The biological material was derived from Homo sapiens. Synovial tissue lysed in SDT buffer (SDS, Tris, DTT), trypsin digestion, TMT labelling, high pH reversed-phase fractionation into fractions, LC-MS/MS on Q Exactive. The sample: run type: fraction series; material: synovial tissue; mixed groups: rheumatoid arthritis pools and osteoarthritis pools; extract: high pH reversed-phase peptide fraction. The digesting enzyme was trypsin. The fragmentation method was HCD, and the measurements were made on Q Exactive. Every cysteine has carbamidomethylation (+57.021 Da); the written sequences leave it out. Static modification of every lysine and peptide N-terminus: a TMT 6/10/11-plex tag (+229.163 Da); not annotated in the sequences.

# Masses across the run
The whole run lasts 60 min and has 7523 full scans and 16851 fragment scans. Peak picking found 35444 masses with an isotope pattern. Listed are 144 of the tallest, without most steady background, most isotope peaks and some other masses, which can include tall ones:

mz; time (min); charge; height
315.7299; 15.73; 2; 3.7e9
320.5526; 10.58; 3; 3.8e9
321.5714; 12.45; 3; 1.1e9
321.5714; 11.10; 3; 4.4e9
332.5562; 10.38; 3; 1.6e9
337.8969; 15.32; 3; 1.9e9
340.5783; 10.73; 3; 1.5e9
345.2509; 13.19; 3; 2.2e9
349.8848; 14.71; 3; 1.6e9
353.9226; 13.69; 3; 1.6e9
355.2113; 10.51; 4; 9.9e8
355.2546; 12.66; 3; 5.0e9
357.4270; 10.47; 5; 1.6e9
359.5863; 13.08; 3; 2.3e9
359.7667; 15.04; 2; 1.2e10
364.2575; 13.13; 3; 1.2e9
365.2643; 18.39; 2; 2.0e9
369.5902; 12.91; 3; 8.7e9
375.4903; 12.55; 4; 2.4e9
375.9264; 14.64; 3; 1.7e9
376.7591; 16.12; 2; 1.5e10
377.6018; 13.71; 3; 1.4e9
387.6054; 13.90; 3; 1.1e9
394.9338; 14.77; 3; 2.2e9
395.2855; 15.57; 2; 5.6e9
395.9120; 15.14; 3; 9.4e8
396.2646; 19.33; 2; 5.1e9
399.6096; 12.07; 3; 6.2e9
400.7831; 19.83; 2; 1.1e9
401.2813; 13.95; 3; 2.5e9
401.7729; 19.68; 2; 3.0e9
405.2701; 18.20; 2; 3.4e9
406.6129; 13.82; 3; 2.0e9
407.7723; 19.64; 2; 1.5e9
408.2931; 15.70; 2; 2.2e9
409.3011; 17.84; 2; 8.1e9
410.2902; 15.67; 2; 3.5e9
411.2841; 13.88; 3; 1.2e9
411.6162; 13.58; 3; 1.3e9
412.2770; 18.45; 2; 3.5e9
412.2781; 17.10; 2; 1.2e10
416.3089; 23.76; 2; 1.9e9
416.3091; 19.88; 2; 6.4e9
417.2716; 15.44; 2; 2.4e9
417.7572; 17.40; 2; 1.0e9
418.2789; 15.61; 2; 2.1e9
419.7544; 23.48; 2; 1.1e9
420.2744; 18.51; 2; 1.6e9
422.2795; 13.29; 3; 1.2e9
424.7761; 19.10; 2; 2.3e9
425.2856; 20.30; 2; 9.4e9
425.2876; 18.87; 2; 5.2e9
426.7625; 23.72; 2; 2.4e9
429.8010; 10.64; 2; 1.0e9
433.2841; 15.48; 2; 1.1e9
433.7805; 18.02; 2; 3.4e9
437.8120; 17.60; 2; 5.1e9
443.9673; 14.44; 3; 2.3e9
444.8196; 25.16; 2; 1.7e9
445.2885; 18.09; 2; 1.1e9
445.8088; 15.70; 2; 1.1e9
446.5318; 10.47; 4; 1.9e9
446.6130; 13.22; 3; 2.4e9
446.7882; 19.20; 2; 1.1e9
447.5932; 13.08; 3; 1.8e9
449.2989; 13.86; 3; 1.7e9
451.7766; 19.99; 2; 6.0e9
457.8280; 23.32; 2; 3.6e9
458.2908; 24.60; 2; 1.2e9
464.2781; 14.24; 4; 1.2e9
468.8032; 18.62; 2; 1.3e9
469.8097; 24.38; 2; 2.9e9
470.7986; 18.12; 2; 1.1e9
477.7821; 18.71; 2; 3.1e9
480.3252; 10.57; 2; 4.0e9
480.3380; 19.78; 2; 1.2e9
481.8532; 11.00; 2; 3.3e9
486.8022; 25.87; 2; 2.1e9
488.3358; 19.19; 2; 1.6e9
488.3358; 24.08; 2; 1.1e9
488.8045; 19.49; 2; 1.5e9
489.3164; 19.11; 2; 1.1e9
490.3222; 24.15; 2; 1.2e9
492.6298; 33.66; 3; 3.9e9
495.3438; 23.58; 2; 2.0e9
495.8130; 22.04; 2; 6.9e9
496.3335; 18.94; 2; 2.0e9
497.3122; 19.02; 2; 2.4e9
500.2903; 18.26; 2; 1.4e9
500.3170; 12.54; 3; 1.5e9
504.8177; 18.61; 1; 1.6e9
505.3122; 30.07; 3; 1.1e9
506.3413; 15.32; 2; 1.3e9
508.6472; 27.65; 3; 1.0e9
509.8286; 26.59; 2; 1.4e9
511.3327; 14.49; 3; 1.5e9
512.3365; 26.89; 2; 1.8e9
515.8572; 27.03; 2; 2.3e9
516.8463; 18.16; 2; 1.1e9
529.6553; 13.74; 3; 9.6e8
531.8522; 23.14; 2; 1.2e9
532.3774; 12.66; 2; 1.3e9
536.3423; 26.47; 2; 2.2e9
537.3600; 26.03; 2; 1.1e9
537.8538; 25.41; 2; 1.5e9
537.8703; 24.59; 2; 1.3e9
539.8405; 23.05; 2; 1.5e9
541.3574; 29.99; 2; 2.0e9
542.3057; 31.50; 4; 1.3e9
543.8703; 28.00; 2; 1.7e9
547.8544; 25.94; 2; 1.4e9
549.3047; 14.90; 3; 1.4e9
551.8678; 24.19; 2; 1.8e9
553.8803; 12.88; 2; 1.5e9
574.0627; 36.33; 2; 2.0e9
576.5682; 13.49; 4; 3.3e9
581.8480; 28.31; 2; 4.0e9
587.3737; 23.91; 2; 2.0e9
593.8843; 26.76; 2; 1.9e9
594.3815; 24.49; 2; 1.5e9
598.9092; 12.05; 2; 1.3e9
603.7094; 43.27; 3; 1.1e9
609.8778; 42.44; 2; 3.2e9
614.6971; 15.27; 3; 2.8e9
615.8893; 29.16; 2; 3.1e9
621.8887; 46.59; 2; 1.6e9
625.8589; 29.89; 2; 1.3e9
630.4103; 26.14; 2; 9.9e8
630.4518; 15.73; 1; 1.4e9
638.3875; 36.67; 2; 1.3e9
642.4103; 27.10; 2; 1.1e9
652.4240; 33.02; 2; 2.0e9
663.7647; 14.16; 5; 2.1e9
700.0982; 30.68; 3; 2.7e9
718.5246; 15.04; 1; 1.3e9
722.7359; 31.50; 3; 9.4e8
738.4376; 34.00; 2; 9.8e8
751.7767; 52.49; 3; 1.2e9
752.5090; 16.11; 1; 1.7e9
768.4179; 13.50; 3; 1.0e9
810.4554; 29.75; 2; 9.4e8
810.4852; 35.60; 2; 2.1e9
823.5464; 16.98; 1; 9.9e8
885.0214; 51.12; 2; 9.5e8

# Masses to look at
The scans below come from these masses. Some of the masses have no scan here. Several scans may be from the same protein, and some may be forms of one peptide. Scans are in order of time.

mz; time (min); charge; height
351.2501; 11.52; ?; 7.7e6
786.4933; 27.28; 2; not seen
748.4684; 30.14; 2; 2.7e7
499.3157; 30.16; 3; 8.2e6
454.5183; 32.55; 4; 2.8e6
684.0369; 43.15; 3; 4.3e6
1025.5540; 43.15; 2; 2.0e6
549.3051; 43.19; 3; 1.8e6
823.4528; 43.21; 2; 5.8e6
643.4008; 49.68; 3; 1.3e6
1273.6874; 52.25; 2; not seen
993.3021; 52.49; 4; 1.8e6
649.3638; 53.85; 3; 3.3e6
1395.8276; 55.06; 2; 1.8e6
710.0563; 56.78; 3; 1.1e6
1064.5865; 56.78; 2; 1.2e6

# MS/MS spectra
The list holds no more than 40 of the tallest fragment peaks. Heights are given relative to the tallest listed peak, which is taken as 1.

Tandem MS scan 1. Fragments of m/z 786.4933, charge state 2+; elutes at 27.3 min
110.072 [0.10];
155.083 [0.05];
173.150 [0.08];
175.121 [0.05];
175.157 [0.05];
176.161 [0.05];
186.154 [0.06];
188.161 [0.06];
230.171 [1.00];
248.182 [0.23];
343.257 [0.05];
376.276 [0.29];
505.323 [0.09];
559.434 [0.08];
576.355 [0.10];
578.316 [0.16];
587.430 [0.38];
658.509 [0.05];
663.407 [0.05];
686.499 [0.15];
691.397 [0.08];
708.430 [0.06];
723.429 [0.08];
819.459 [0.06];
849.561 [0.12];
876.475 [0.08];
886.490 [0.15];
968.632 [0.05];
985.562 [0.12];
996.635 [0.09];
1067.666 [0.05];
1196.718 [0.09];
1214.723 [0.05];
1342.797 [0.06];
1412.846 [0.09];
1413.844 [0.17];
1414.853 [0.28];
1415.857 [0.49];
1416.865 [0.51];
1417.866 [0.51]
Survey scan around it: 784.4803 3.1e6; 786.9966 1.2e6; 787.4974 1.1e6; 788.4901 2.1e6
What each peak is: 376.276 -> y1; 505.323 -> y2; 576.355 -> y3; 723.429 -> y4; 886.490 -> y5; 985.562 -> y6; 587.430 -> b1; 686.499 -> b2; 849.561 -> b3; 996.635 -> b4; 1067.666 -> b5; 1196.718 -> b6; 559.434 -> a1; 658.509 -> a2; 968.632 -> a4; 230.171 -> cleaved tag
Best candidate: KVYFAEK
Certainty: 0.99
Competing matches: none close

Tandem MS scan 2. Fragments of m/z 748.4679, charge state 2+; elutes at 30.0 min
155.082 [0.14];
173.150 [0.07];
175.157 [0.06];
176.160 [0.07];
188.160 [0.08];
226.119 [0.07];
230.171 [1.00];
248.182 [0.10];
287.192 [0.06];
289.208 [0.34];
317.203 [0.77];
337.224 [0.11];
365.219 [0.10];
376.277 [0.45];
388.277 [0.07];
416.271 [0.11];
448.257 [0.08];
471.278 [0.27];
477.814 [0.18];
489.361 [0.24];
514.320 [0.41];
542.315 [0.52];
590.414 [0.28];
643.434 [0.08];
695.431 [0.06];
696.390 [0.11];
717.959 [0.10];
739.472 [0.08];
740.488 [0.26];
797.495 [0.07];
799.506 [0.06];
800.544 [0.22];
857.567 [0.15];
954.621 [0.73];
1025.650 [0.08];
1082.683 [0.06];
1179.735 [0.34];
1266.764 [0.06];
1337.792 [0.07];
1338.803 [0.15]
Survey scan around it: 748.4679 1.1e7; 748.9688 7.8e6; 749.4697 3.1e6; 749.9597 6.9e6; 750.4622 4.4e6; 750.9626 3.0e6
What each peak is: 376.277 -> y1; 489.361 -> y2; 590.414 -> y3; 800.544 -> y5; 857.567 -> y6; 954.621 -> y7; 477.814 -> y7 2+; 1025.650 -> y8; 1082.683 -> y9; 1179.735 -> y10; 317.203 -> b1; 471.278 -> b3; 542.315 -> b4; 696.390 -> b6; 289.208 -> a1; 514.320 -> a4; 155.082 -> int. PG; 226.119 -> int. PGA; 365.219 -> int. PGPL; 230.171 -> cleaved tag
Best candidate: SPGAPGPLTLK
Certainty: 0.99
Competing matches: none close

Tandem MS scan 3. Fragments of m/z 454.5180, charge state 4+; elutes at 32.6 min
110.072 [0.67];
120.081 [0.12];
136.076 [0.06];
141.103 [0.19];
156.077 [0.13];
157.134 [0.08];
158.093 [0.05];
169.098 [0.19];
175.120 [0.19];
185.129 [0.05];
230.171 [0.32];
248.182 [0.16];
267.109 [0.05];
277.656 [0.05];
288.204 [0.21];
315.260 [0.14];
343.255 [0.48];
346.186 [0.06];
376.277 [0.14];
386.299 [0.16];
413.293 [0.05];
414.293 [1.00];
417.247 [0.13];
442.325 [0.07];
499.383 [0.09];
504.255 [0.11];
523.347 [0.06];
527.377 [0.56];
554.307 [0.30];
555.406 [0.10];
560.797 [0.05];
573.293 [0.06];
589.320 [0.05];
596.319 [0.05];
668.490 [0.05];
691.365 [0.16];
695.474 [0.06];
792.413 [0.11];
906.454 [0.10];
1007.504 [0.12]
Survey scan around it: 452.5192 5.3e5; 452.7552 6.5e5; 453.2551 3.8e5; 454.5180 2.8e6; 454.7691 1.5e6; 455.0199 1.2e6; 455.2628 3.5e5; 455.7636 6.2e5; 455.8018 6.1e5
What each peak is: 175.120 -> y1; 288.204 -> y2; 417.247 -> y3; 554.307 -> y4; 277.656 -> y4 2+; 691.365 -> y5; 346.186 -> y5 2+; 792.413 -> y6; 906.454 -> y7; 1007.504 -> y8; 504.255 -> y8 2+; 560.797 -> y9 2+; 596.319 -> y10 2+; 343.255 -> b1; 414.293 -> b2; 527.377 -> b3; 695.474 -> b5; 158.093 -> y1-NH3; 315.260 -> a1; 386.299 -> a2; 499.383 -> a3; 141.103 -> int. PA-CO; 157.134 -> int. AL-CO; 169.098 -> int. PA; 185.129 -> int. AL; 267.109 -> int. HE; 110.072 -> H immonium; 230.171 -> cleaved tag
Best candidate: LALPALTNTHHELR
Certainty: 0.99
Competing matches: none close

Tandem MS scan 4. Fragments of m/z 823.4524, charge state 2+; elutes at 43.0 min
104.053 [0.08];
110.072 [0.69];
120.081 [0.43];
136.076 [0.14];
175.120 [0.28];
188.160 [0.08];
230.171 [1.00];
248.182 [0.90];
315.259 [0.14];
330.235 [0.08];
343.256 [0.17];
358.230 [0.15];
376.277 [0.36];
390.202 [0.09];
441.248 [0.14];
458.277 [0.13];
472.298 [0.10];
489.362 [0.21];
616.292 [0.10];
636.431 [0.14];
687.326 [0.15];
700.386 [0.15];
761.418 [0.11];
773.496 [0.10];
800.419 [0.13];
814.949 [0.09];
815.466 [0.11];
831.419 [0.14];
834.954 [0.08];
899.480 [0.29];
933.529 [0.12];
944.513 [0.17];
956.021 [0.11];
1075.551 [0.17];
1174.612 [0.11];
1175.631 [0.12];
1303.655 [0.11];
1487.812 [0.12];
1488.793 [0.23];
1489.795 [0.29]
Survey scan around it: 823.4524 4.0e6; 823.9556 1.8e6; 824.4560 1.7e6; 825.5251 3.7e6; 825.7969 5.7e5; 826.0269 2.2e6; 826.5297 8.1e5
What each peak is: 175.120 -> y1; 458.277 -> y4; 1174.612 -> y10; 1303.655 -> y11; 343.256 -> b1; 472.298 -> b2; 700.386 -> b4; 831.419 -> b5; 944.513 -> b6; 1075.551 -> b7; 441.248 -> y4-NH3; 315.259 -> a1; 814.949 -> prec-NH3 2+; 104.053 -> M immonium; 230.171 -> cleaved tag
Best candidate: LENNMLMLPSVR
Certainty: 0.99
Competing matches: none close

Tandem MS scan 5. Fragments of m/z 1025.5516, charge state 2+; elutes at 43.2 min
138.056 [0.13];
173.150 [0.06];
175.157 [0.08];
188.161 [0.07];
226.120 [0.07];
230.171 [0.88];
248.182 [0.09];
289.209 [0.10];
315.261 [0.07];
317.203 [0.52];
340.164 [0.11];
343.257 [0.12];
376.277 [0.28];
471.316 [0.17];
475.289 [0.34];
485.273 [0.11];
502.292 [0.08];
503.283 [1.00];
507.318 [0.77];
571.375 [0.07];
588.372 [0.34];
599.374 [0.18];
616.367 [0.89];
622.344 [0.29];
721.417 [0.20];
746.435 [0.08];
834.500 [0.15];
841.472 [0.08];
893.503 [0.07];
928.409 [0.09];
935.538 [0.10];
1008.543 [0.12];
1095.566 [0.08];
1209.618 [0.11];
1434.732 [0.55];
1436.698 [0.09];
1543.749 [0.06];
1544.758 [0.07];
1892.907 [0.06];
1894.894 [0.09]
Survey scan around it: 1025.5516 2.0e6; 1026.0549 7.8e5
What each peak is: 376.277 -> y1; 507.318 -> y2; 622.344 -> y3; 721.417 -> y4; 834.500 -> y5; 935.538 -> y6; 1095.566 -> y7; 1209.618 -> y8; 1434.732 -> y10; 317.203 -> b1; 503.283 -> b2; 616.367 -> b3; 841.472 -> b5; 485.273 -> b2-H2O; 289.209 -> a1; 475.289 -> a2; 588.372 -> a3; 226.120 -> int. PQ; 340.164 -> int. PQN; 230.171 -> cleaved tag
Best candidate: SWLPQNCTLVDMK
Certainty: 0.99
Competing matches: none close

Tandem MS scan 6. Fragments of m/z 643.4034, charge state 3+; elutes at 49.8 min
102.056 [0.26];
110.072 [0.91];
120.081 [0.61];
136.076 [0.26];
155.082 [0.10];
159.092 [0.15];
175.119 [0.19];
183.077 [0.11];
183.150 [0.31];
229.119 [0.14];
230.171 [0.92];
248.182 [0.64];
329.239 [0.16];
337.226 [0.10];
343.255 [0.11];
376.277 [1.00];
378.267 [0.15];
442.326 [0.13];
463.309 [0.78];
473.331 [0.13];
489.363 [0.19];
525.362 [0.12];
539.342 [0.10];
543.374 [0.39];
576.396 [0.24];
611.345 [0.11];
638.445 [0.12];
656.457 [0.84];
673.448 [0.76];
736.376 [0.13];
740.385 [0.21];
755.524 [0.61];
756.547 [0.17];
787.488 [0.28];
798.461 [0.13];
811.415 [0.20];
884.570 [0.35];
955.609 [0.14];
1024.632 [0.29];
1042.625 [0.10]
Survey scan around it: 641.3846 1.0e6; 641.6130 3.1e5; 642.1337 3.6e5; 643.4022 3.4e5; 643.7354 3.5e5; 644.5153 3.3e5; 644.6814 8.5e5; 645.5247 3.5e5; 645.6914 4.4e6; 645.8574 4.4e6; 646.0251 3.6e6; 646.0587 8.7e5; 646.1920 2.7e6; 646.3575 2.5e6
What each peak is: 376.277 -> y1; 463.309 -> y2; 576.396 -> y3; 673.448 -> y4; 337.226 -> y4 2+; 787.488 -> y5; 329.239 -> b1; 442.326 -> b2; 543.374 -> b3; 656.457 -> b4; 755.524 -> b5; 884.570 -> b6; 955.609 -> b7; 1042.625 -> b8; 525.362 -> b3-H2O; 638.445 -> b4-H2O; 1024.632 -> b8-H2O; 229.119 -> int. VE; 102.056 -> E immonium; 230.171 -> cleaved tag
Best candidate: VLTIVEASVNPISK
Certainty: 0.99
Competing matches: none close

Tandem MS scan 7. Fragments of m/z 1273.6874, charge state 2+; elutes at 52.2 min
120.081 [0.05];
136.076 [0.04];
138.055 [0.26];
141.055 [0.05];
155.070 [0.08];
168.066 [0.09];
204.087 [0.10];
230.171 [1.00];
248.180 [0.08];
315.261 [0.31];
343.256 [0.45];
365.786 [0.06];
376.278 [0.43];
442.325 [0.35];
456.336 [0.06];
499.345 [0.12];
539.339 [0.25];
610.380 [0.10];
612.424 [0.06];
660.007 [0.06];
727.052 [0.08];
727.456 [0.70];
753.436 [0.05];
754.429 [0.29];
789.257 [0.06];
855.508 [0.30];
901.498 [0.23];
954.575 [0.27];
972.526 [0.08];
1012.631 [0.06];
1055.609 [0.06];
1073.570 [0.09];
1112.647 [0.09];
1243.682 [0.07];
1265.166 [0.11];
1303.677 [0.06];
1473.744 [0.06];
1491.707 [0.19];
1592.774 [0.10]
What each peak is: 376.278 -> y1; 539.339 -> y2; 610.380 -> y3; 754.429 -> y5; 901.498 -> y6; 972.526 -> y7; 1073.570 -> y8; 1303.677 -> y10; 1491.707 -> y12; 1592.774 -> y13; 343.256 -> b1; 442.325 -> b2; 499.345 -> b3; 612.424 -> b4; 727.456 -> b5; 855.508 -> b6; 954.575 -> b7; 1055.609 -> b8; 1112.647 -> b9; 1243.682 -> b10; 1473.744 -> y12-H2O; 315.261 -> a1; 1265.166 -> prec-NH3 2+; 120.081 -> F immonium; 136.076 -> Y immonium; 230.171 -> cleaved tag
Best candidate: IVGLDQVTGMTETAFGSAYK
Certainty: 0.99
Competing matches: none close

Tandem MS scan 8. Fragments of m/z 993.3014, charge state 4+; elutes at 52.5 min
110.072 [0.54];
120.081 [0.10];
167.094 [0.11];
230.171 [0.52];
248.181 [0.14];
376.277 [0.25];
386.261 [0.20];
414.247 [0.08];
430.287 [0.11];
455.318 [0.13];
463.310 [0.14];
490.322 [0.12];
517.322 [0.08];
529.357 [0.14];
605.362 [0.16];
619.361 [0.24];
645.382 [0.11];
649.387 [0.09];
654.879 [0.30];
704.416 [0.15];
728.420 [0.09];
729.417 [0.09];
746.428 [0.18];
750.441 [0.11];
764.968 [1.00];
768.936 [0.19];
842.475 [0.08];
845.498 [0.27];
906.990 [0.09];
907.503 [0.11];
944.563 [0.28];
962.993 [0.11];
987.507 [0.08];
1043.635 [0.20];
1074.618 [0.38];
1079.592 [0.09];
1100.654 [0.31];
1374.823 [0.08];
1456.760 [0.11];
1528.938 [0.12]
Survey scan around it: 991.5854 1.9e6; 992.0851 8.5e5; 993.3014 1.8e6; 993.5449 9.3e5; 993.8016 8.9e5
What each peak is: 376.277 -> y1; 463.310 -> y2; 649.387 -> y3; 750.441 -> y4; 1074.618 -> y7; 1528.938 -> y9; 764.968 -> y9 2+; 605.362 -> y12 3+; 517.322 -> b3; 645.382 -> b4; 746.428 -> b5; 845.498 -> b6; 944.563 -> b7; 1043.635 -> b8; 1100.654 -> b9; 619.361 -> b10 2+; 654.879 -> b11 2+; 704.416 -> b12 2+; 768.936 -> b13 2+; 842.475 -> b14 2+; 906.990 -> b15 2+; 728.420 -> b5-H2O; 455.318 -> int. PK; 110.072 -> H immonium; 120.081 -> F immonium; 230.171 -> cleaved tag
Best candidate: TSVQTVVVGHAVEFECLALGDPKPQVTWSK
Certainty: 0.98
Competing matches: none close

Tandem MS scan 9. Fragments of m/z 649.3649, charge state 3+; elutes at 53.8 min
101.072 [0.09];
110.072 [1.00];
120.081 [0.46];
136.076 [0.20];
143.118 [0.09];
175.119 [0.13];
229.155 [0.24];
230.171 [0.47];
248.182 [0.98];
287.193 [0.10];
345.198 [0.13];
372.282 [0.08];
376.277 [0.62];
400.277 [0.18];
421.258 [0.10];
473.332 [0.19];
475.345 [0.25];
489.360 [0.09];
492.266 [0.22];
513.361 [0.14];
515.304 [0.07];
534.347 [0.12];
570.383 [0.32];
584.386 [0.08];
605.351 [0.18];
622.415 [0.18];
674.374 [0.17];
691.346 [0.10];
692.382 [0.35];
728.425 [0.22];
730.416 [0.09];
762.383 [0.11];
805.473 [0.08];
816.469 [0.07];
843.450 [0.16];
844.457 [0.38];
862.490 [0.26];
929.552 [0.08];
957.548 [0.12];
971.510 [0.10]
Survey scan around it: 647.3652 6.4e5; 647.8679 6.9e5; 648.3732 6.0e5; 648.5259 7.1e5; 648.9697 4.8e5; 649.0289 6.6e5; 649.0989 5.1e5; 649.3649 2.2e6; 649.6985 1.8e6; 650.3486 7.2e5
What each peak is: 175.119 -> y1; 421.258 -> y3; 534.347 -> y4; 728.425 -> y6; 843.450 -> y7; 971.510 -> y8; 345.198 -> b1; 492.266 -> b2; 605.351 -> b3; 692.382 -> b4; 805.473 -> b5; 862.490 -> b6; 674.374 -> b4-H2O; 101.072 -> Q immonium; 110.072 -> H immonium; 120.081 -> F immonium; 230.171 -> cleaved tag
Best candidate: DFISLGLQDGHLVFR
Certainty: 0.99
Competing matches: none close

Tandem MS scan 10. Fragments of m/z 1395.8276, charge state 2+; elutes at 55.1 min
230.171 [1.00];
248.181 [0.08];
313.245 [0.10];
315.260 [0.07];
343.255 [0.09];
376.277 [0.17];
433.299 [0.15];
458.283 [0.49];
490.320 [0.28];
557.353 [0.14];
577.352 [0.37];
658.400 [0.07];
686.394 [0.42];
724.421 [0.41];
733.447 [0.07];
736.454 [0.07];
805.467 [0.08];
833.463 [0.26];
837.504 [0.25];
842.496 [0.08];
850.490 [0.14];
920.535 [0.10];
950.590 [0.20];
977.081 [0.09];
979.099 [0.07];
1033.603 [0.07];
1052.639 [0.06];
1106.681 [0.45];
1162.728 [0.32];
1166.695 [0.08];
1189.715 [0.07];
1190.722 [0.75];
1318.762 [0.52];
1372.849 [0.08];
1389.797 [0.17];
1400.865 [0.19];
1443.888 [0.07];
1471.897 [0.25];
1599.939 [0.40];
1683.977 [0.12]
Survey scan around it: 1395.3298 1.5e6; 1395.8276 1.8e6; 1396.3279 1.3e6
What each peak is: 376.277 -> y1; 433.299 -> y2; 490.320 -> y3; 577.352 -> y4; 724.421 -> y5; 837.504 -> y6; 950.590 -> y7; 1106.681 -> y9; 1318.762 -> y11; 1389.797 -> y12; 1599.939 -> y14; 979.099 -> y15 2+; 1052.639 -> y16 2+; 1166.695 -> y18 2+; 343.255 -> b1; 458.283 -> b2; 557.353 -> b3; 686.394 -> b4; 833.463 -> b5; 1190.722 -> b6; 1400.865 -> b8; 1471.897 -> b9; 1683.977 -> b11; 842.496 -> b11 2+; 920.535 -> b13 2+; 977.081 -> b14 2+; 315.260 -> a1; 658.400 -> a4; 805.467 -> a5; 1162.728 -> a6; 733.447 -> int. VEFK; 230.171 -> cleaved tag
Best candidate: LDVEFKPLAPDGVLLFSGGK isolated at M+1
Certainty: 0.99
Competing matches: none close

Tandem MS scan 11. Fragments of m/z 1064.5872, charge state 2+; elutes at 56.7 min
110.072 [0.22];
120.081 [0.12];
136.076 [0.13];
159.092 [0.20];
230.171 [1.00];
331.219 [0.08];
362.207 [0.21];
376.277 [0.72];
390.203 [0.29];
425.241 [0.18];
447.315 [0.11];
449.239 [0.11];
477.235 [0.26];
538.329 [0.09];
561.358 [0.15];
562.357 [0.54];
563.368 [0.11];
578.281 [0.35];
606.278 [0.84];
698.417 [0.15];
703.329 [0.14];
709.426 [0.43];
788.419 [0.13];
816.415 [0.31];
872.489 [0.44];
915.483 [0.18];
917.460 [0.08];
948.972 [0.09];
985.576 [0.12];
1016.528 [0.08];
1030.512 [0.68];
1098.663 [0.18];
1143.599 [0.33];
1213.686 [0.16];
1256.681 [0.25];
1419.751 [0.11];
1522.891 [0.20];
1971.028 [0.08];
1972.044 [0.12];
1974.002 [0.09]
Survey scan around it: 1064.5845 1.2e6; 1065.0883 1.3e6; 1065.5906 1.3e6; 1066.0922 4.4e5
What each peak is: 376.277 -> y1; 562.357 -> y2; 709.426 -> y3; 872.489 -> y4; 985.576 -> y5; 1098.663 -> y6; 1213.686 -> y7; 1522.891 -> y10; 390.203 -> b1; 477.235 -> b2; 606.278 -> b3; 703.329 -> b4; 816.415 -> b5; 915.483 -> b6; 1030.512 -> b7; 1143.599 -> b8; 1256.681 -> b9; 1419.751 -> b10; 362.207 -> a1; 449.239 -> a2; 578.281 -> a3; 788.419 -> a5; 425.241 -> int. PLVD; 538.329 -> int. PLVDL; 120.081 -> F immonium; 136.076 -> Y immonium; 159.092 -> W immonium; 230.171 -> cleaved tag
Best candidate: CSEPLVDLIYFWK
Certainty: 0.99
Competing matches: none close

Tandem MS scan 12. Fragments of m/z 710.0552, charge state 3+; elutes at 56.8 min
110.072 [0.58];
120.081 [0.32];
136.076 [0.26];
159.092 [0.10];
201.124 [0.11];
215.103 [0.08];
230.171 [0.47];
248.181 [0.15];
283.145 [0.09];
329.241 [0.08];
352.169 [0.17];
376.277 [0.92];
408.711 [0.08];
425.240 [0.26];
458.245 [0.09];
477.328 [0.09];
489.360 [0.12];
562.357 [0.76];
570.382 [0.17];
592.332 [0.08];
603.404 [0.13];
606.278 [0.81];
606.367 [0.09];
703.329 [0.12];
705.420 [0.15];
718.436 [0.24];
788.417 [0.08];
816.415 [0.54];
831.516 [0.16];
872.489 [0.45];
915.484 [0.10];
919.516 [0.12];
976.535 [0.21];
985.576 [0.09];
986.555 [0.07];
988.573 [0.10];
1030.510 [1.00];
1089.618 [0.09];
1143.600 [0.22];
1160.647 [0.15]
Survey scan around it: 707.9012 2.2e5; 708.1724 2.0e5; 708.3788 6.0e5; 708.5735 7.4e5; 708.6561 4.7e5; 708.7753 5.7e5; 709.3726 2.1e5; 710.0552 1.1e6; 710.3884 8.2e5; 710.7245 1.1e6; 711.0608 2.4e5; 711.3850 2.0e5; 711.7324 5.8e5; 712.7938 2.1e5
Same neutral mass as scan 11, in a different charge state and at about the same time. Recurring here: scan 11's b5, b6, b7, b8, y1, y2, y4 and y5.
What each peak is: 376.277 -> y1; 562.357 -> y2; 872.489 -> y4; 985.576 -> y5; 606.278 -> b3; 703.329 -> b4; 816.415 -> b5; 915.484 -> b6; 1030.510 -> b7; 1143.600 -> b8; 788.417 -> a5; 215.103 -> int. VD; 425.240 -> int. PLVD; 120.081 -> F immonium; 136.076 -> Y immonium; 159.092 -> W immonium; 230.171 -> cleaved tag
Best candidate: CSEPLVDLIYFWK
Certainty: 0.90
Competing matches: none close

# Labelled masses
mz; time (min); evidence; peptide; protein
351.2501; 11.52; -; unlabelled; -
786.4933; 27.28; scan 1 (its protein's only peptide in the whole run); KVYFAEK; CRIP2 (rests on one peptide)
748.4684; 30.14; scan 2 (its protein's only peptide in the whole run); SPGAPGPLTLK; ZYX (rests on one peptide)
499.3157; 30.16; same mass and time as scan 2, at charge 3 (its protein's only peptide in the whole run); SPGAPGPLTLK; ZYX (rests on one peptide)
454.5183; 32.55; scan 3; LALPALTNTHHELR; HSPG2
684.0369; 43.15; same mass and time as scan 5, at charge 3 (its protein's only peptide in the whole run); SWLPQNCTLVDMK; PAICS (rests on one peptide)
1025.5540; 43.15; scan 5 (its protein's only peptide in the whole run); SWLPQNCTLVDMK; PAICS (rests on one peptide)
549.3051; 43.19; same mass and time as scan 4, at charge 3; LENNMLMLPSVR; HSPG2
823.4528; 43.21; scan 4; LENNMLMLPSVR; HSPG2
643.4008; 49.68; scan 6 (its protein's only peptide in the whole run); VLTIVEASVNPISK; ERBIN (rests on one peptide)
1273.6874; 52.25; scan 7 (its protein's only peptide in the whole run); IVGLDQVTGMTETAFGSAYK; MYH10 (rests on one peptide)
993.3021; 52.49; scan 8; TSVQTVVVGHAVEFECLALGDPKPQVTWSK; HSPG2
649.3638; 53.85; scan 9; DFISLGLQDGHLVFR; HSPG2
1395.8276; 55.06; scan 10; LDVEFKPLAPDGVLLFSGGK isolated at M+1; HSPG2
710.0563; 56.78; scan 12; CSEPLVDLIYFWK; LMCD1
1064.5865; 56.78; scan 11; CSEPLVDLIYFWK; LMCD1

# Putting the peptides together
- Scans 3, 4, 8, 9 and 10: 5 peptides of Basement membrane-specific heparan sulfate proteoglycan core protein (HSPG2, P98160). These scans cover residues 3495-3524, 3621-3632, 3939-3972 and 4258-4272 of its 4391 residues.